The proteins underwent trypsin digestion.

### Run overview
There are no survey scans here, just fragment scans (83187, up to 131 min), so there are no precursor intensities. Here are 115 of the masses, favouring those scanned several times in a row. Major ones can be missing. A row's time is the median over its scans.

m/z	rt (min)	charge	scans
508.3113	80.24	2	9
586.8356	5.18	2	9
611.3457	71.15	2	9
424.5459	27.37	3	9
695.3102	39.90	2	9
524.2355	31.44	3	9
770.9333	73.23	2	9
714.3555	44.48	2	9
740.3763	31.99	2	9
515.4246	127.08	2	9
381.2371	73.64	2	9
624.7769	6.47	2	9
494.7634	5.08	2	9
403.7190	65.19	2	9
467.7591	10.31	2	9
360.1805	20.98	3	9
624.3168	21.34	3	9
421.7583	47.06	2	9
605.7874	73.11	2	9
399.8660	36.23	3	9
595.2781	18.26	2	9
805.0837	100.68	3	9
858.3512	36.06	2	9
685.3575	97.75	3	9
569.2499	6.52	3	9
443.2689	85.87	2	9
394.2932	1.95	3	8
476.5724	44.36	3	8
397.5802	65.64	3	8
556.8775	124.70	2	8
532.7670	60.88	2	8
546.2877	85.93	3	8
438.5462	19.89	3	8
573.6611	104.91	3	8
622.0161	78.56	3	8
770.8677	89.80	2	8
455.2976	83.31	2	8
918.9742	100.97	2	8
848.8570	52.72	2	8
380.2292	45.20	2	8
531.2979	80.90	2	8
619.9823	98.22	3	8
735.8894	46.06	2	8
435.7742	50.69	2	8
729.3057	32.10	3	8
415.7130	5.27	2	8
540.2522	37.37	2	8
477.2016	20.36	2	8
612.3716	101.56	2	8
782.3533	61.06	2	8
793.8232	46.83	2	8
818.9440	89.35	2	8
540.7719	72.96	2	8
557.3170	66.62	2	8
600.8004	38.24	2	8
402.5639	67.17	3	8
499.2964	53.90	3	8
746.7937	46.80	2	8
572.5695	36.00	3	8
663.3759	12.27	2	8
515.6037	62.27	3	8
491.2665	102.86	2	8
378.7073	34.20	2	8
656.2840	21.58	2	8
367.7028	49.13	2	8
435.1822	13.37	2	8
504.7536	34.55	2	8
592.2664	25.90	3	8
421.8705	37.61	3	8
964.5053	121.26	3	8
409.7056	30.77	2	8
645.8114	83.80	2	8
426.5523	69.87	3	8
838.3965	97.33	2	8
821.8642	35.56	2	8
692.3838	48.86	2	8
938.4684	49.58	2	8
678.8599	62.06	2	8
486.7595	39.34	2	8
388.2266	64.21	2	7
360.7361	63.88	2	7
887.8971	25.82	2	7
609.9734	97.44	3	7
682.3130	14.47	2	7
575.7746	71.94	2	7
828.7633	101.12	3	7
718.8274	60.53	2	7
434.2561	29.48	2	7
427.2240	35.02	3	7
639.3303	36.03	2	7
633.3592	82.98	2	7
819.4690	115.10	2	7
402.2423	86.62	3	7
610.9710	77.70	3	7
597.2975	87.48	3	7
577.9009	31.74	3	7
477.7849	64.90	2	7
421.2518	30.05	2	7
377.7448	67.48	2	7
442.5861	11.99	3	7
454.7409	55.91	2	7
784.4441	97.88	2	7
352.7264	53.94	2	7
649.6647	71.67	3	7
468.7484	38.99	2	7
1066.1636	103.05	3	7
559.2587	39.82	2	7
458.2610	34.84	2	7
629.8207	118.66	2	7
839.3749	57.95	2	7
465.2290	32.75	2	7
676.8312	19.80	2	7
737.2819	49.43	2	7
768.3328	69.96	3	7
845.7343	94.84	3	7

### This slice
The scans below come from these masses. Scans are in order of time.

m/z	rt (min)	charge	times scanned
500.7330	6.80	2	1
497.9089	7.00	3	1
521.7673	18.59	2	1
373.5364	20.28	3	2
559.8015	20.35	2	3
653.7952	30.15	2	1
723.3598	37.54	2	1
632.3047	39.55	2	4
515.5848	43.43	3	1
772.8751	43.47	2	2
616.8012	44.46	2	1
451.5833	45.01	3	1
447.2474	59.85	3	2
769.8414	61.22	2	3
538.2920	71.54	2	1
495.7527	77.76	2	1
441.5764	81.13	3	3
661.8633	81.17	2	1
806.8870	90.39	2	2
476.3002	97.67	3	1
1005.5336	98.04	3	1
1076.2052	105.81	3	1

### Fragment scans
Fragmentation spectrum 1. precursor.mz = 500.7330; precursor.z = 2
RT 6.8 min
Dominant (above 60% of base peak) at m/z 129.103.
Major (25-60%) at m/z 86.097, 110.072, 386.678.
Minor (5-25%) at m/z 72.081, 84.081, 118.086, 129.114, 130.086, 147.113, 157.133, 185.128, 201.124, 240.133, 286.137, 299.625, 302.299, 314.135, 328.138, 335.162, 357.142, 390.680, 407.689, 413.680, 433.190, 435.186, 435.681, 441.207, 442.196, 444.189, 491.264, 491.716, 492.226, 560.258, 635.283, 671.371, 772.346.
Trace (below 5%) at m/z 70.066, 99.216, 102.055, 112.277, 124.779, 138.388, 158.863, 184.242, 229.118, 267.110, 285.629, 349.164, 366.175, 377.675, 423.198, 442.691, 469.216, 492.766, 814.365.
Identified fragments:
- y1 +V, 118.086
- y4 +HEG, 441.207
- y6 +GH, 635.283
- y7 +H, 772.346
- y7 2+, 386.678
- y8 2+ +D, 444.189
- b2 +ID, 229.118
- b3 +H, 366.175
- b4 +G, 423.198
- b5 +H, 560.258
- b6 2+ +H, 349.164
- b7 2+ +E, 413.680
- b8 2+ +G, 442.196
- y3-H2O, 286.137
- y7-H2O 2+, 377.675
- y8-H2O 2+, 435.186
- b8-H2O 2+, 433.190
- a2, 201.124
- precursor-NH3 2+, 492.226
- int HE, 267.110
- imm V, 72.081
- imm L/I, 86.097
- imm E, 102.055
- imm H, 110.072
Proposed peptide: IDHGHHEGV
Certainty: 99%
Other contenders: none close

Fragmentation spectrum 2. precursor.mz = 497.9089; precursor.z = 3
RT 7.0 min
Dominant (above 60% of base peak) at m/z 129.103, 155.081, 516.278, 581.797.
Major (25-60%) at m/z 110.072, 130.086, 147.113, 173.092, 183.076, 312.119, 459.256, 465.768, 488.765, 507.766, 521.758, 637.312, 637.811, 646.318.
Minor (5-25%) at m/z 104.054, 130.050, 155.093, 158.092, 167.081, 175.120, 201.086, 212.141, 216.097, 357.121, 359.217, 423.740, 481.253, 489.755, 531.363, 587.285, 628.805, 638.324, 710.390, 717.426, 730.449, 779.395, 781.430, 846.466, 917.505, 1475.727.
Identified fragments:
- y1 +K, 147.113
- y4 +KQK, 531.363
- y6 +AD, 717.426
- y6 2+, 359.217
- y7 +E, 846.466
- y7 2+, 423.740
- y8 +A, 917.505
- y8 2+, 459.256
- y9 2+ +N, 516.278
- y10 2+ +M, 581.797
- y11 2+ +E, 646.318
- b2 +EA, 201.086
- y1-H2O, 129.103
- y1-NH3, 130.086
- y9-NH3 2+, 507.766
- y11-H2O 2+, 637.312
- y11-NH3 2+, 637.811
- b2-H2O, 183.076
- b3-H2O, 312.119
- a2, 173.092
- imm M, 104.054
Proposed peptide: EAEMNAEADKQKK
Certainty: 99%
Other contenders: none close

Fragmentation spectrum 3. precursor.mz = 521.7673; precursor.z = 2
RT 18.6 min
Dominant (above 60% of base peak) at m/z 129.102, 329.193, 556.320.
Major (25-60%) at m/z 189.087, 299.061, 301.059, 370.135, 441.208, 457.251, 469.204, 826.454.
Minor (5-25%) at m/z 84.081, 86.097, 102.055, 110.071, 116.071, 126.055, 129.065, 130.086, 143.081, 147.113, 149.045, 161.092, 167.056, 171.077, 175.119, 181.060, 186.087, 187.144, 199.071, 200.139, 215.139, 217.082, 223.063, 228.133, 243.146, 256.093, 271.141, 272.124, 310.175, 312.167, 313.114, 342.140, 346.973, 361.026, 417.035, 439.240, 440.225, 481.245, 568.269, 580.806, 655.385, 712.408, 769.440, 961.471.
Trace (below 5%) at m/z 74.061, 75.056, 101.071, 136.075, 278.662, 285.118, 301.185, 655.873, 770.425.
Identified fragments:
- y1 +R, 175.119
- y3 +PG, 329.193
- y4 +Q, 457.251
- y5 +V, 556.320
- y5 2+, 278.662
- y6 +V, 655.385
- y7 +G, 712.408
- y8 +G, 769.440
- y9 +G, 826.454
- b2 +ES, 217.082
- y3-NH3, 312.167
- y4-H2O, 439.240
- y4-NH3, 440.225
- b2-H2O, 199.071
- b3-H2O, 256.093
- b4-H2O, 313.114
- b5-H2O, 370.135
- b6-H2O, 469.204
- b7-H2O, 568.269
- a1, 102.055
- a2, 189.087
- int VQ-CO, 200.139
- int VQ, 228.133
- int GGGV, 271.141
- imm Q, 101.071
Proposed peptide: ESGGGVVQPGR
Certainty: 99%
Other contenders: none close

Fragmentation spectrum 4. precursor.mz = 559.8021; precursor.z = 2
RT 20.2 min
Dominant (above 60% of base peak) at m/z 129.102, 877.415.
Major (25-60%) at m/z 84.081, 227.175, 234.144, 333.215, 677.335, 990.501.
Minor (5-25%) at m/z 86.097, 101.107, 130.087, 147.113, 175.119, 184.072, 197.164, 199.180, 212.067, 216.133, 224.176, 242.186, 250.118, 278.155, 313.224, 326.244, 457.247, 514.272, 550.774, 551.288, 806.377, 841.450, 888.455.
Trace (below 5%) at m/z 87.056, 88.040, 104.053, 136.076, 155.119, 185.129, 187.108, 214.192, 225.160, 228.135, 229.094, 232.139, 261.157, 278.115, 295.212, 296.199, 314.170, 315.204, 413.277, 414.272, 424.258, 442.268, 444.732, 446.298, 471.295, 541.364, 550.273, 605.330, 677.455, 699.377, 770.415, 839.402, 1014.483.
Identified fragments:
- y1 +R, 175.119
- y2 +G, 232.139
- y4 +PQ, 457.247
- y5 +G, 514.272
- y6 +Y, 677.335
- y7 +E, 806.377
- y8 +A, 877.415
- y9 +L, 990.501
- b2 +KL, 242.186
- b3 +A, 313.224
- b4 +E, 442.268
- b5 +Y, 605.330
- b2-H2O, 224.176
- b2-NH3, 225.160
- b3-H2O, 295.212
- b3-NH3, 296.199
- b4-H2O, 424.258
- a1, 101.107
- a2, 214.192
- a4, 414.272
- precursor-NH3 2+, 551.288
- int LAE, 314.170
- imm K-NH3, 84.081
- imm L/I, 86.097
- imm Y, 136.076
Proposed peptide: KLAEYGPQGR
Certainty: 99%
Other contenders: none close

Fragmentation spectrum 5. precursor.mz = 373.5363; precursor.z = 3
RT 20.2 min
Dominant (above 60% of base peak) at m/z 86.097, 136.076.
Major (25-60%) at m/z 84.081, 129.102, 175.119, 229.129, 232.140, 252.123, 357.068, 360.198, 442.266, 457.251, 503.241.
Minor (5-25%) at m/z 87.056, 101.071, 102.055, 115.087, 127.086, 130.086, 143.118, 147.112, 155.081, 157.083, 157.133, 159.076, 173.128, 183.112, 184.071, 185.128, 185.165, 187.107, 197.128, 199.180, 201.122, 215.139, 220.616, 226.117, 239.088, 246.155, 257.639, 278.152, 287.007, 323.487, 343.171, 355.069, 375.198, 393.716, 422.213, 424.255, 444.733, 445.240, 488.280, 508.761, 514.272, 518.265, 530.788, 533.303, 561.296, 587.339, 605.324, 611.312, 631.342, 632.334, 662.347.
Same neutral mass as scan 4, in a different charge state and at about the same time. Recurring here: scan 4's b4, b5, y1, y2, y4 and y5.
Identified fragments:
- y1 +R, 175.119
- y2 +G, 232.140
- y3 +Q, 360.198
- y4 +P, 457.251
- y4 2+, 229.129
- y5 +G, 514.272
- y5 2+, 257.639
- b4, 442.266
- b5 +Y, 605.324
- b6 +G, 662.347
- y3-NH3, 343.171
- y4-NH3 2+, 220.616
- b4-H2O, 424.255
- int GP-CO, 127.086
- int GP, 155.081
- int LA-CO, 157.133
- int LA, 185.128
- int PQ, 226.117
- imm K-NH3, 84.081
- imm L/I, 86.097
- imm Q, 101.071
- imm E, 102.055
- imm Y, 136.076
Proposed peptide: KLAEYGPQGR
Certainty: 99%
Other contenders: none close

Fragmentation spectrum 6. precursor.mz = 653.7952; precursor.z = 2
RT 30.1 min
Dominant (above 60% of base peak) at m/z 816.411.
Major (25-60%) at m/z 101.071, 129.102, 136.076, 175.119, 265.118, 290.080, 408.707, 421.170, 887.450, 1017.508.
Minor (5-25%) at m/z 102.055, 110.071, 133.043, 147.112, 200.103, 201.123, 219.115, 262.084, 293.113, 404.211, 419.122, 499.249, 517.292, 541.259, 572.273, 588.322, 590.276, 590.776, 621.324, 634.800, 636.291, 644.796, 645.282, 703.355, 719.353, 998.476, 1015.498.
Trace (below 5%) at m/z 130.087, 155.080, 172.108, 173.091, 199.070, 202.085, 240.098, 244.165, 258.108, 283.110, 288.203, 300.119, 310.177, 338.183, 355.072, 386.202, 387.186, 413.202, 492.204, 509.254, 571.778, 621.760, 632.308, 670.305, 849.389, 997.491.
Identified fragments:
- y1 +R, 175.119
- y2 +I, 288.203
- y4 +NW, 588.322
- y5 +D, 703.355
- y8 +EGK, 1017.508
- y8 2+, 509.254
- b2 +C[Carbamidomethyl]E, 290.080
- b3 +E, 419.122
- a1, 133.043
- a2, 262.084
- precursor-H2O 2+, 644.796
- precursor-NH3 2+, 645.282
- imm E, 102.055
Proposed peptide: C[Carbamidomethyl]EEGKDNWIR
Certainty: 70%
Other contenders: none close

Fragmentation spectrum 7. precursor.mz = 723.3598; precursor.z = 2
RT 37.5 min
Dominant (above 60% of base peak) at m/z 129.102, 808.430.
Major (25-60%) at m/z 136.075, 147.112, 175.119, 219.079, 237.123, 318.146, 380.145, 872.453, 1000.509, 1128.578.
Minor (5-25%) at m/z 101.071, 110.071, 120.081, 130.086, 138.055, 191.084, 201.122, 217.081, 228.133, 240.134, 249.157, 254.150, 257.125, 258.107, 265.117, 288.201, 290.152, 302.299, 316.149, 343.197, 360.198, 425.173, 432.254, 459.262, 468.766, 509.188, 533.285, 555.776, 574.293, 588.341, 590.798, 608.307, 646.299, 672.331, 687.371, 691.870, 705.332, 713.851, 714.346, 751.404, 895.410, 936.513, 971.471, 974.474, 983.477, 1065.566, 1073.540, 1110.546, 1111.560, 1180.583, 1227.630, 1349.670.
Identified fragments:
- y1 +R, 175.119
- y3 +AN, 360.198
- y4 +V, 459.262
- y5 +D, 574.293
- y6 +I, 687.371
- y8 +GQ, 872.453
- y9 +Q, 1000.509
- y10 +Q, 1128.578
- y11 +V, 1227.630
- b2 +M[Oxidation]A, 219.079
- b3 +V, 318.146
- y9-NH3, 983.477
- y10-H2O, 1110.546
- y10-NH3, 1111.560
- y10-H2O 2+, 555.776
- b3-CH4SO, 254.150
- b8-CH4SO, 808.430
- a2, 191.084
- a3, 290.152
- precursor-H2O 2+, 714.346
- imm Q, 101.071
Proposed peptide: M[Oxidation]AVQQGQIDVANR
Certainty: 99%
Other contenders: none close

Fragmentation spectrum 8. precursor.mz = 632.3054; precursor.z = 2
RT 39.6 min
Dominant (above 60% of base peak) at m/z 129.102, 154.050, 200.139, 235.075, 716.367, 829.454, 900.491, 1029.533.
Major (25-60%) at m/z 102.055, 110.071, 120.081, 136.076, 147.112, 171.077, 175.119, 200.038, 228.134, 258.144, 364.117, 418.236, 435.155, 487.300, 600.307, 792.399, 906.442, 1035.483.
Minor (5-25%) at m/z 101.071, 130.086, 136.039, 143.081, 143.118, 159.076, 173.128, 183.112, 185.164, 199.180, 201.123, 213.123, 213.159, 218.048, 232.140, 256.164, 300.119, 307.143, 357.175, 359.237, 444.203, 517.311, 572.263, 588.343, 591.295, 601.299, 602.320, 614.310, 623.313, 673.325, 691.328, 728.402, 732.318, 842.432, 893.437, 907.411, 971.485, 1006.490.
Identified fragments:
- y1 +R, 175.119
- y3 +AL, 359.237
- y4 +Q, 487.300
- y5 +D, 602.320
- y6 +N, 716.367
- y7 +I, 829.454
- y8 +A, 900.491
- y9 +E, 1029.533
- b2 +SM[Oxidation], 235.075
- b3 +E, 364.117
- b4 +A, 435.155
- b2-CH4SO, 171.077
- b3-CH4SO, 300.119
- precursor-CH4SO 2+, 600.307
- imm Q, 101.071
- imm E, 102.055
Proposed peptide: SM[Oxidation]EAINDQALR
Certainty: 99%
Other contenders: none close

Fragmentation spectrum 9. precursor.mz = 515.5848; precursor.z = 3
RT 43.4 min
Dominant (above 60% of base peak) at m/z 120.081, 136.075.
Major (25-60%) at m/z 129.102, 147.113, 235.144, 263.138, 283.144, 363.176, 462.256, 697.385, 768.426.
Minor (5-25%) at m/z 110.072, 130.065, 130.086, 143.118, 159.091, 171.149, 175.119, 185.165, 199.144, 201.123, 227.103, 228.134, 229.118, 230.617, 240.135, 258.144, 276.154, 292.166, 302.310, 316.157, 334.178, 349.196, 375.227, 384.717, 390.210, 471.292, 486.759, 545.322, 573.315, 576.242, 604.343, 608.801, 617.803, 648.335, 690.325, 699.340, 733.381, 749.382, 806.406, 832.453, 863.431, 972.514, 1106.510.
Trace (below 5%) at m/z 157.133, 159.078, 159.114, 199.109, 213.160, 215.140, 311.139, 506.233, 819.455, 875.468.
Identified fragments:
- y1 +K, 147.113
- y2 +E, 276.154
- y3 +V, 375.227
- y4 +S, 462.256
- y5 +W, 648.335
- y6 +T, 749.382
- y7 +G, 806.406
- y8 +G, 863.431
- y10 +NE, 1106.510
- y11 2+ +K, 617.803
- y12 2+ +Y, 699.340
- b2 +FY, 311.139
- y1-H2O, 129.102
- y1-NH3, 130.086
- y2-H2O, 258.144
- y5-NH3 2+, 316.157
- y11-H2O 2+, 608.801
- a2, 283.144
- int GT, 159.078
- int VE-CO, 201.123
- int VE, 229.118
- int YK, 292.166
- imm F, 120.081
- imm Y, 136.075
- imm W, 159.091
Proposed peptide: FYKNEGGTWSVEK
Certainty: 99%
Other contenders: none close

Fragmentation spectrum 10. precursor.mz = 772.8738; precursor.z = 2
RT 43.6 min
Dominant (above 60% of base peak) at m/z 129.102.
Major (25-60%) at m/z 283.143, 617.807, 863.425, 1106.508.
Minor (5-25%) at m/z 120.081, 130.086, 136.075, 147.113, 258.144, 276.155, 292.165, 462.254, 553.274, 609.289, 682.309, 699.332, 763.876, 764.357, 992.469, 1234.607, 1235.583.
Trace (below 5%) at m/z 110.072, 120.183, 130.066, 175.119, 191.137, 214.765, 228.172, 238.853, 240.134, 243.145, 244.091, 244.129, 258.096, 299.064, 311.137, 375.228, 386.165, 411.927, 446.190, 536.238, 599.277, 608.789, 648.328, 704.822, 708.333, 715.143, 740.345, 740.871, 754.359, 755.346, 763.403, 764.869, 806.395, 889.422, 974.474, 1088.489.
Same neutral mass as scan 9, in a different charge state and at about the same time. The peaks in common include scan 9's y3, y4, y5, y7, y8, y10, y11 2+ and y12 2+.
Identified fragments:
- y1 +K, 147.113
- y2 +E, 276.155
- y3 +V, 375.228
- y4 +S, 462.254
- y5 +W, 648.328
- y7 +GT, 806.395
- y8 +G, 863.425
- y9 +E, 992.469
- y10 +N, 1106.508
- y11 +K, 1234.607
- y11 2+, 617.807
- y12 2+ +Y, 699.332
- b2 +FY, 311.137
- b4 +KN, 553.274
- b5 +E, 682.309
- y1-H2O, 129.102
- y1-NH3, 130.086
- y2-H2O, 258.144
- y9-H2O, 974.474
- y10-H2O, 1088.489
- y11-H2O 2+, 608.789
- y11-NH3 2+, 609.289
- a2, 283.143
- precursor-H2O 2+, 763.876
- precursor-NH3 2+, 764.357
- int KN, 243.145
- int NE, 244.091
- int YK, 292.165
- imm F, 120.081
- imm Y, 136.075
Proposed peptide: FYKNEGGTWSVEK
Certainty: 99%
Other contenders: none close

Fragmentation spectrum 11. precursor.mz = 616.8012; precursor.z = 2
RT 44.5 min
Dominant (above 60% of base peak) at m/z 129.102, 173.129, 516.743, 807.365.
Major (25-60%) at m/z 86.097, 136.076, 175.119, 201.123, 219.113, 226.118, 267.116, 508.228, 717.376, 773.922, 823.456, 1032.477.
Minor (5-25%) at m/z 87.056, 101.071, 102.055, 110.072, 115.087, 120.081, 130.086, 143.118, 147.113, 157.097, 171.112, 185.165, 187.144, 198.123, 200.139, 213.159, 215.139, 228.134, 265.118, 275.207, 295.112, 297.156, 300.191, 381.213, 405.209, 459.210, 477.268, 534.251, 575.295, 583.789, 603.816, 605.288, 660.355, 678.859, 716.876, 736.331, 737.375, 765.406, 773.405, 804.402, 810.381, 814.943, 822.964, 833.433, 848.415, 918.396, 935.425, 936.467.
Identified fragments:
- y1 +R, 175.119
- y3 +TE, 405.209
- y4 +E, 534.251
- y5 +A, 605.288
- y6 +M, 736.331
- y7 +A, 807.365
- y8 +Q, 935.425
- y9 +P, 1032.477
- y9 2+, 516.743
- b2 +SI, 201.123
- y8-NH3, 918.396
- y8-H2O 2+, 459.210
- y9-NH3 2+, 508.228
- b8-H2O, 810.381
- a2, 173.129
- int PQ-CO, 198.123
- int PQ, 226.118
- int PQA, 297.156
- imm L/I, 86.097
- imm Q, 101.071
- imm E, 102.055
Proposed peptide: SIPQAMAETER
Certainty: 99%
Other contenders: none close

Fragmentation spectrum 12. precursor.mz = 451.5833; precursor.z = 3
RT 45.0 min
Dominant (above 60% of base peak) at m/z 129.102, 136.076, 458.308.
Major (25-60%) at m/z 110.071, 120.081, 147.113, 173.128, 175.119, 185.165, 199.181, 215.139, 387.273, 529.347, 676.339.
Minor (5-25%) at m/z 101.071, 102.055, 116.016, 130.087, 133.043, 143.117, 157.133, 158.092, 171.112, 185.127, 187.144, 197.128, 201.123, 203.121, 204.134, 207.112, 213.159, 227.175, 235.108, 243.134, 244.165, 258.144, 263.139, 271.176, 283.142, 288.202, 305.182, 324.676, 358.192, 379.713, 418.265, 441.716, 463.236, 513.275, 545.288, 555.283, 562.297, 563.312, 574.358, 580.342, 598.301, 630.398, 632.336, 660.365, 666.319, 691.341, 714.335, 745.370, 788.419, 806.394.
Identified fragments:
- y1 +R, 175.119
- y2 +L, 288.202
- y3 +V, 387.273
- y4 +A, 458.308
- y5 +A, 529.347
- y6 +T, 630.398
- b5, 563.312
- y1-NH3, 158.092
- y2-NH3, 271.176
- b7-H2O, 806.394
- imm C(cam), 133.043
- imm Y, 136.076
Proposed peptide: KLYTGC[Carbamidomethyl]TAAVLR
Certainty: 99%
Other contenders: none close

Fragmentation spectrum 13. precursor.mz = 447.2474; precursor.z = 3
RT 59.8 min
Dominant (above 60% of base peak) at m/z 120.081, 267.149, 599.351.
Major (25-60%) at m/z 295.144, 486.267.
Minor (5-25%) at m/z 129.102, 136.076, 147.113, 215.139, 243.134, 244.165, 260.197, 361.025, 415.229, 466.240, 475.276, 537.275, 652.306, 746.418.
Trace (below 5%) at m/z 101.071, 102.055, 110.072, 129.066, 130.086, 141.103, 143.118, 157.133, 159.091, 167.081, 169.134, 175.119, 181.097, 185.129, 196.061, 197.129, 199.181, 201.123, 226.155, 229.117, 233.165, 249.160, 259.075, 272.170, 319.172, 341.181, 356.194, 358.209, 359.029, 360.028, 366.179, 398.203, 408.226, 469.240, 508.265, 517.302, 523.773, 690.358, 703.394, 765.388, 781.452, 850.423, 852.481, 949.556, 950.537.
Identified fragments:
- y1 +K, 147.113
- y2 +I, 260.197
- y7, 781.452
- y9 2+ +PA, 475.276
- b2 +LE, 243.134
- y1-H2O, 129.102
- y1-NH3, 130.086
- a2, 215.139
- imm E, 102.055
- imm H, 110.072
Proposed peptide: LEM[Oxidation]PAGVHIDIK picked at isotope +1
Certainty: 75%
Other contenders: none close

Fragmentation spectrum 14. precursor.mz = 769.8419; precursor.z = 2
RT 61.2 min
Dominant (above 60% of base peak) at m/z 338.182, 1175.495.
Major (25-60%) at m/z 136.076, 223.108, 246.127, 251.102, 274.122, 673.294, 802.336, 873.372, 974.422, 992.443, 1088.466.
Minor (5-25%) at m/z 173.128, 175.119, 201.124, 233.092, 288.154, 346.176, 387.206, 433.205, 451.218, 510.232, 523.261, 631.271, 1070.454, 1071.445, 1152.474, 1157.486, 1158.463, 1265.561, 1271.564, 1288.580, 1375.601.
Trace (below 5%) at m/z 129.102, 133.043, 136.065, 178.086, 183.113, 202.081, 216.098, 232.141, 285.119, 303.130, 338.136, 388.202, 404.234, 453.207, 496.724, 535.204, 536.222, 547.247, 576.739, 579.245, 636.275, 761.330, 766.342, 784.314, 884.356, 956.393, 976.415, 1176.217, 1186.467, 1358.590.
Identified fragments:
- y1 +R, 175.119
- y2 +G, 232.141
- y5 +GYA, 523.261
- y7 +NE, 766.342
- y9 +PE, 992.443
- y9 2+, 496.724
- y10 +C[Carbamidomethyl], 1152.474
- y10 2+, 576.739
- y11 +L, 1265.561
- b2 +C[Carbamidomethyl]L, 274.122
- b3 +L, 387.206
- y9-H2O, 974.422
- a1, 133.043
- a2, 246.127
- precursor-NH3 2+, 761.330
- imm Y, 136.076
Proposed peptide: C[Carbamidomethyl]LLC[Carbamidomethyl]PENEGYAGR
Certainty: 99%
Other contenders: none close

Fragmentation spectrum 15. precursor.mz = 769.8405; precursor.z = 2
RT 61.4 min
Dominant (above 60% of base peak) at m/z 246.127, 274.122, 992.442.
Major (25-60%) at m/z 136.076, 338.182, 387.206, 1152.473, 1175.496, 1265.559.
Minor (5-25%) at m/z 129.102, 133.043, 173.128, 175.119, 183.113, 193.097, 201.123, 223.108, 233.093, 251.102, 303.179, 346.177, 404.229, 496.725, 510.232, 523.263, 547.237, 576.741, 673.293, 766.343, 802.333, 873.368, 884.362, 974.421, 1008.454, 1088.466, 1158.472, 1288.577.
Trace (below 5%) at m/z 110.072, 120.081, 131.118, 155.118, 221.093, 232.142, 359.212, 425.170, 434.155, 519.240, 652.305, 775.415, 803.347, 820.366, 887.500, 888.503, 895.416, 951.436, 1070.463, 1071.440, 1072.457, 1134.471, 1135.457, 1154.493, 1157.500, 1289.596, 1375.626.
The same precursor as scan 14 and at about the same time. Recurring here: scan 14's y2, y5, y7, y9, y9 2+, y10, y10 2+ and y11.
Identified fragments:
- y1 +R, 175.119
- y2 +G, 232.142
- y3 +A, 303.179
- y5 +GY, 523.263
- y6 +E, 652.305
- y7 +N, 766.343
- y9 +PE, 992.442
- y9 2+, 496.725
- y10 +C[Carbamidomethyl], 1152.473
- y10 2+, 576.741
- y11 +L, 1265.559
- b2 +C[Carbamidomethyl]L, 274.122
- b3 +L, 387.206
- b4 +C[Carbamidomethyl], 547.237
- y10-H2O, 1134.471
- y10-NH3, 1135.457
- a1, 133.043
- a2, 246.127
- a3, 359.212
- a4, 519.240
- int GY-CO, 193.097
- int GY, 221.093
- imm Y, 136.076
Proposed peptide: C[Carbamidomethyl]LLC[Carbamidomethyl]PENEGYAGR
Certainty: 99%
Other contenders: none close

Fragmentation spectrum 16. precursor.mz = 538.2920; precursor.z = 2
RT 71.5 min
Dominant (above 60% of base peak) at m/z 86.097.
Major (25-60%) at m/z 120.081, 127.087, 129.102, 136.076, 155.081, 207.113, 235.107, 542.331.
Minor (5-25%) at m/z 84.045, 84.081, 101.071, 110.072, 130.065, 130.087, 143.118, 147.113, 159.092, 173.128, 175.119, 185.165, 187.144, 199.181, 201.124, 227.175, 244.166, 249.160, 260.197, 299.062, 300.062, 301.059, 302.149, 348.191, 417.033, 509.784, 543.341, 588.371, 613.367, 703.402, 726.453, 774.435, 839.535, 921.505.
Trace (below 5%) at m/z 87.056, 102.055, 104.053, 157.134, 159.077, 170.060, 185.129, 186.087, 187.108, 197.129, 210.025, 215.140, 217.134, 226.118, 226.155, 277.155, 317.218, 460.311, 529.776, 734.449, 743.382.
Identified fragments:
- y1 +K, 147.113
- y2 +L, 260.197
- y4 +SL, 460.311
- y5 +Q, 588.371
- y6 +D, 703.402
- y7 +A, 774.435
- y8 +F, 921.505
- y9 2+ +P, 509.784
- b2 +GP, 155.081
- b3 +F, 302.149
- y1-H2O, 129.102
- y1-NH3, 130.087
- a2, 127.087
- precursor-NH3 2+, 529.776
- imm Q-NH3, 84.045
- imm K-NH3, 84.081
- imm L/I, 86.097
- imm Q, 101.071
- imm F, 120.081
Proposed peptide: GPFADQSLLK
Certainty: 99%
Other contenders: none close

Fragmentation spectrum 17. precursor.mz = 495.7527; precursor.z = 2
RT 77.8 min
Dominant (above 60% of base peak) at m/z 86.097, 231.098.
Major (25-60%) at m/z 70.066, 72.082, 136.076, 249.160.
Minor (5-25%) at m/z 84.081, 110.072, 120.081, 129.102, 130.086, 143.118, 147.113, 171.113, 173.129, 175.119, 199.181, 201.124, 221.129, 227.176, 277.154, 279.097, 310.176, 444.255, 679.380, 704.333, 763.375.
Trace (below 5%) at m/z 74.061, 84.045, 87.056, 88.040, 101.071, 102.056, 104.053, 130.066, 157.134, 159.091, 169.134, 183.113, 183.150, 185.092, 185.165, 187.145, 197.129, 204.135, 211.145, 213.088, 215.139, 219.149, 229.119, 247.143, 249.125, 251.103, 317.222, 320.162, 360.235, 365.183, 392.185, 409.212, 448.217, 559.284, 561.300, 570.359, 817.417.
Identified fragments: none
Proposed peptide: no reliable match

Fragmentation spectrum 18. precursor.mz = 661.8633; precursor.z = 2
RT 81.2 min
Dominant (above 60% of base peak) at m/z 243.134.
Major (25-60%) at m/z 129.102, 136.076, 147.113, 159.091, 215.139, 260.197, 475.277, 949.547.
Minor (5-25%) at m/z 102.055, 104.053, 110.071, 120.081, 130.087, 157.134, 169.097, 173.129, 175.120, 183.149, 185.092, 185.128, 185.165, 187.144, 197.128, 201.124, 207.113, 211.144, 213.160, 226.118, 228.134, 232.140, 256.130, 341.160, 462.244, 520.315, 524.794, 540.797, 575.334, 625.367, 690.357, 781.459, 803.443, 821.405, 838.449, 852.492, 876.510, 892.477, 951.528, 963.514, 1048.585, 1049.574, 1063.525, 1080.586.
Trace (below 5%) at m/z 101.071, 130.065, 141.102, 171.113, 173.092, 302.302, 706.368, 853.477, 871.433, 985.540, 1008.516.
Identified fragments:
- y1 +K, 147.113
- y2 +I, 260.197
- y5 +HID, 625.367
- y7 +GV, 781.459
- y8 +A, 852.492
- y9 +P, 949.547
- y9 2+, 475.277
- y10 +M, 1080.586
- y10 2+, 540.797
- b2 +LE, 243.134
- b10, 1063.525
- y1-H2O, 129.102
- y1-NH3, 130.087
- a2, 215.139
- int PA-CO, 141.102
- int PA, 169.097
- int PAG, 226.118
- int AGV, 228.134
- int PAGVH, 462.244
- int PAGVHI, 575.334
- imm E, 102.055
- imm M, 104.053
- imm H, 110.071
Proposed peptide: LEMPAGVHIDIK
Certainty: 99%
Other contenders: none close

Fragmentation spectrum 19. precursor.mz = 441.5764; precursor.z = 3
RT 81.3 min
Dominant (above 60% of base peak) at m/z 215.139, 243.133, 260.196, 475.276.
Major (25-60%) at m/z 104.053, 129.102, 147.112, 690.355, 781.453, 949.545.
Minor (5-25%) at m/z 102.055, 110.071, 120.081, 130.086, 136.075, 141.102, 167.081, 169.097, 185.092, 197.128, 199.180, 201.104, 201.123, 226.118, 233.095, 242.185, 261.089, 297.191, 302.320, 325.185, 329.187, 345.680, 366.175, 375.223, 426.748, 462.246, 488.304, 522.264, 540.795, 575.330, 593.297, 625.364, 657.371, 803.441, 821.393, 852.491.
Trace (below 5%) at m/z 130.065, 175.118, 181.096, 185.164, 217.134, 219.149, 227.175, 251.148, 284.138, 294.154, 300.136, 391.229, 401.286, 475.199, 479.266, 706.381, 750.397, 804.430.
The same neutral mass as scan 18, at another charge and at about the same time. The peaks in common include that scan's y1, y2, y5, y7, y8, y9, y9 2+ and y10 2+.
Identified fragments:
- y1 +K, 147.112
- y2 +I, 260.196
- y3 +D, 375.223
- y4 +I, 488.304
- y5 +H, 625.364
- y7 +GV, 781.453
- y7 2+, 391.229
- y8 +A, 852.491
- y8 2+, 426.748
- y9 +P, 949.545
- y9 2+, 475.276
- y10 2+ +M, 540.795
- b2 +LE, 243.133
- y1-H2O, 129.102
- y1-NH3, 130.086
- y2-H2O, 242.185
- a2, 215.139
- int PA-CO, 141.102
- int PA, 169.097
- int PAG, 226.118
- int EM-CO, 233.095
- int HI, 251.148
- int EM, 261.089
- int GVH, 294.154
- int MPA, 300.136
- int PAGV, 325.185
- int HID, 366.175
- int PAGVH, 462.246
- int PAGVHI, 575.330
- imm E, 102.055
- imm M, 104.053
- imm H, 110.071
Proposed peptide: LEMPAGVHIDIK
Certainty: 99%
Other contenders: none close

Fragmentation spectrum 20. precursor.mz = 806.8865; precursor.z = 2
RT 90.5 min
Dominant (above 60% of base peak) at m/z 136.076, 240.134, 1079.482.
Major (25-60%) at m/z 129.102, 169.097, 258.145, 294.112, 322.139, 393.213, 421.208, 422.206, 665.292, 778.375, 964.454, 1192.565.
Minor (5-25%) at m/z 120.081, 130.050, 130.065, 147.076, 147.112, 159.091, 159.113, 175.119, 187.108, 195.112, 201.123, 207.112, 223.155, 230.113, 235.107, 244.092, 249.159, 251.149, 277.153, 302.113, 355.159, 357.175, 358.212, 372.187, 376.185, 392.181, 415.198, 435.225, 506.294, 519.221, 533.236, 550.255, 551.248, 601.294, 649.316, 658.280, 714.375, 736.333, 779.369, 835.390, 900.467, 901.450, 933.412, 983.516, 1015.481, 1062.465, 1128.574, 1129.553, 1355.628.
Identified fragments:
- y1 +Q, 147.076
- y2 +M[Oxidation], 294.112
- y3 +K, 422.206
- y4 +E, 551.248
- y5 +N, 665.292
- y6 +I, 778.375
- y7 +W, 964.454
- y8 +D, 1079.482
- y9 +I, 1192.565
- y10 +Y, 1355.628
- b2 +VS, 187.108
- b3 +A, 258.145
- b4 +Y, 421.208
- b6 +ID, 649.316
- b7 +W, 835.390
- y1-NH3, 130.050
- y2-CH4SO, 230.113
- y4-H2O, 533.236
- y5-CH4SO, 601.294
- y6-CH4SO, 714.375
- y8-CH4SO, 1015.481
- y9-CH4SO, 1128.574
- b2-H2O, 169.097
- b3-H2O, 240.134
- a2, 159.113
- a4, 393.213
- int AY-CO, 207.112
- int AY, 235.107
- int NE, 244.092
- int YI-CO, 249.159
- int YI, 277.153
- int DW, 302.113
- int SAY, 322.139
- int INE, 357.175
- int NEK, 372.187
- int YID, 392.181
- int IDW, 415.198
- int SAYI, 435.225
- int NEKM[Oxidation], 519.221
- imm Y, 136.076
- imm W, 159.091
Proposed peptide: VSAYIDWINEKM[Oxidation]Q
Certainty: 99%
Other contenders: none close

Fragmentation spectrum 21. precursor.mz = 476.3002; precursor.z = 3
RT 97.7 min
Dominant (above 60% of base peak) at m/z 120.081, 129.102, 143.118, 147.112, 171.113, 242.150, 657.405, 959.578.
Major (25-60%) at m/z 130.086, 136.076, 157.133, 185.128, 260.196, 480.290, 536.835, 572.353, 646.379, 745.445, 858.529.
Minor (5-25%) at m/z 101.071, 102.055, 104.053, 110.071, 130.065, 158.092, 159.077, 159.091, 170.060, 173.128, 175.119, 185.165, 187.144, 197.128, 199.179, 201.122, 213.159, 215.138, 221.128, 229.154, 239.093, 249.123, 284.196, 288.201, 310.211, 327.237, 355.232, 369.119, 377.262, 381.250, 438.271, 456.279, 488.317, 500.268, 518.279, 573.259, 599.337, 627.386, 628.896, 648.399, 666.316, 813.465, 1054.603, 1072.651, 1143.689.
Identified fragments:
- y1 +K, 147.112
- y2 +L, 260.196
- y4 +EE, 518.279
- y5 +K, 646.379
- y6 +V, 745.445
- y7 +L, 858.529
- y8 +T, 959.578
- y8 2+, 480.290
- y9 +L, 1072.651
- y9 2+, 536.835
- y10 +A, 1143.689
- y10 2+, 572.353
- y11 2+ +L, 628.896
- y12 2+ +G, 657.405
- b2 +LG, 171.113
- b3 +L, 284.196
- b4 +A, 355.232
- y1-H2O, 129.102
- y1-NH3, 130.086
- y4-H2O, 500.268
- y12-H2O 2+, 648.399
- a2, 143.118
- a4, 327.237
- int LA-CO, 157.133
- int LA, 185.128
- int LV-CO, 185.165
- int LT-CO, 187.144
- int LT-H2O, 197.128
- int LV, 213.159
- int LT, 215.138
- int GLA, 242.150
- imm E, 102.055
Proposed peptide: LGLALTLVKEELK
Certainty: 99%
Other contenders: none close

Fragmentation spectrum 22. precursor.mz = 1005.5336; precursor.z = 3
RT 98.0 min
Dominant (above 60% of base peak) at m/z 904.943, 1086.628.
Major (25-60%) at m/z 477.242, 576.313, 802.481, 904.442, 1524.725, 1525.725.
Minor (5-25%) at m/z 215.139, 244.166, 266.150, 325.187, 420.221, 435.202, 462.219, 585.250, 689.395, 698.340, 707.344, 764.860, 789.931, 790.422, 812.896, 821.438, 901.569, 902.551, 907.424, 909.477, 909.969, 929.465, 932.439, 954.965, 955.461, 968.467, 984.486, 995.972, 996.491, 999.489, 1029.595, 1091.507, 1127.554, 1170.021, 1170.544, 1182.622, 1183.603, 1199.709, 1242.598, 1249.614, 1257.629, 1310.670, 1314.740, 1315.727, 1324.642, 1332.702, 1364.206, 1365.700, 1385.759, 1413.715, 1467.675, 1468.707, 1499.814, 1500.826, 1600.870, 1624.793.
Identified fragments:
- y4, 420.221
- y5 +G, 477.242
- y6 +V, 576.313
- y7 +L, 689.395
- y8 +L, 802.481
- y10 +QV, 1029.595
- y11 +G, 1086.628
- y12 +L, 1199.709
- y13 +D, 1314.740
- y14 +A, 1385.759
- y15 +N, 1499.814
- y16 +T, 1600.870
- y27 2+, 1364.206
- y25-NH3 2+, 1257.629
- b14-NH3 2+, 698.340
- b19-H2O 2+, 954.965
- b19-NH3 2+, 955.461
- int PVQ, 325.187
- y15 isotope, 1500.826
Proposed peptide: TAIPVQNAM[Oxidation]KDAGVTNADLGQVLLVGGSTR picked at isotope +2
Certainty: 55%
Other contenders: TAIPVQN[Deamidated]AM[Oxidation]KDAGVTNADLGQVLLVGGSTR picked at isotope +1 [20%]; TAIPVQ[Deamidated]NAM[Oxidation]KDAGVTNADLGQVLLVGGSTR picked at isotope +1 [5%]

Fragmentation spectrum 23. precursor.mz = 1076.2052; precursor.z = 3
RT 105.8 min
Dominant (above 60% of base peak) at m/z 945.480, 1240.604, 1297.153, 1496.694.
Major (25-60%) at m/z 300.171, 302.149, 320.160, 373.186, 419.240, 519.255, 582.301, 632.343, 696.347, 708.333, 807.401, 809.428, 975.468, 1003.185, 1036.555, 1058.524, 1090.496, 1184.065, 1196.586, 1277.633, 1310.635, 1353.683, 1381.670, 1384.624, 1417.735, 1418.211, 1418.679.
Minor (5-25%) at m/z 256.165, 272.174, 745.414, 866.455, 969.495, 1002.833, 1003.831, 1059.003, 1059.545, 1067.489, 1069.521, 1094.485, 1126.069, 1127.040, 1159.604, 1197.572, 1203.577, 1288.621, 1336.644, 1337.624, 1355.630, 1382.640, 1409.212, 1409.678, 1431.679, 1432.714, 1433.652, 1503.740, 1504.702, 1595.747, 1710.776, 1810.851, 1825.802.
Identified fragments:
- y8, 975.468
- y9 +D, 1090.496
- y10 +I, 1203.577
- y12 +EV, 1431.679
- y18 2+, 1058.524
- y19 2+ +H, 1127.040
- y20 2+ +N, 1184.065
- y21 2+ +I, 1240.604
- y22 2+ +I, 1297.153
- y23 2+ +I, 1353.683
- y24 2+ +Q, 1417.735
- y26 2+ +TA, 1503.740
- b3 +AFT, 320.160
- b5 +AQ, 519.255
- b6 +I, 632.343
- b7 +I, 745.414
- y22-NH3 2+, 1288.621
- y24-NH3 2+, 1409.212
- b3-H2O, 302.149
- b4-H2O, 373.186
- b19-NH3 2+, 1059.545
- precursor-H2O 3+, 1069.521
Proposed peptide: AFTAQIIINHVQARDDEVIDNMQQALDR picked at isotope +2
Certainty: 80%
Other contenders: AFTAQIIINHVEARDNEVIDNMQQALDR picked at isotope +2 [5%]

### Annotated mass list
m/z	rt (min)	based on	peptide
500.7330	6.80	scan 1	IDHGHHEGV
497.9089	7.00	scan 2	EAEMNAEADKQKK
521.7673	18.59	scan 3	ESGGGVVQPGR
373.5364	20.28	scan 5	KLAEYGPQGR
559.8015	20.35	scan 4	KLAEYGPQGR
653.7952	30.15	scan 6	C[Carbamidomethyl]EEGKDNWIR (uncertain)
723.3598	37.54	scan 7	M[Oxidation]AVQQGQIDVANR
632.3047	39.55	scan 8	SM[Oxidation]EAINDQALR
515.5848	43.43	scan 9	FYKNEGGTWSVEK
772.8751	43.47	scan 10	FYKNEGGTWSVEK
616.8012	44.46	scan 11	SIPQAMAETER
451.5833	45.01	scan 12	KLYTGC[Carbamidomethyl]TAAVLR
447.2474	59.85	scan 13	LEM[Oxidation]PAGVHIDIK picked at isotope +1 (uncertain)
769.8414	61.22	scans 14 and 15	C[Carbamidomethyl]LLC[Carbamidomethyl]PENEGYAGR
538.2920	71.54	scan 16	GPFADQSLLK
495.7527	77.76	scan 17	no label
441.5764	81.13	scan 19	LEMPAGVHIDIK
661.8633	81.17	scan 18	LEMPAGVHIDIK
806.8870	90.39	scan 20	VSAYIDWINEKM[Oxidation]Q
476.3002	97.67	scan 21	LGLALTLVKEELK
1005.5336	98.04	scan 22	TAIPVQNAM[Oxidation]KDAGVTNADLGQVLLVGGSTR picked at isotope +2 (uncertain)
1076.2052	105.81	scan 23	AFTAQIIINHVQARDDEVIDNMQQALDR picked at isotope +2 (uncertain)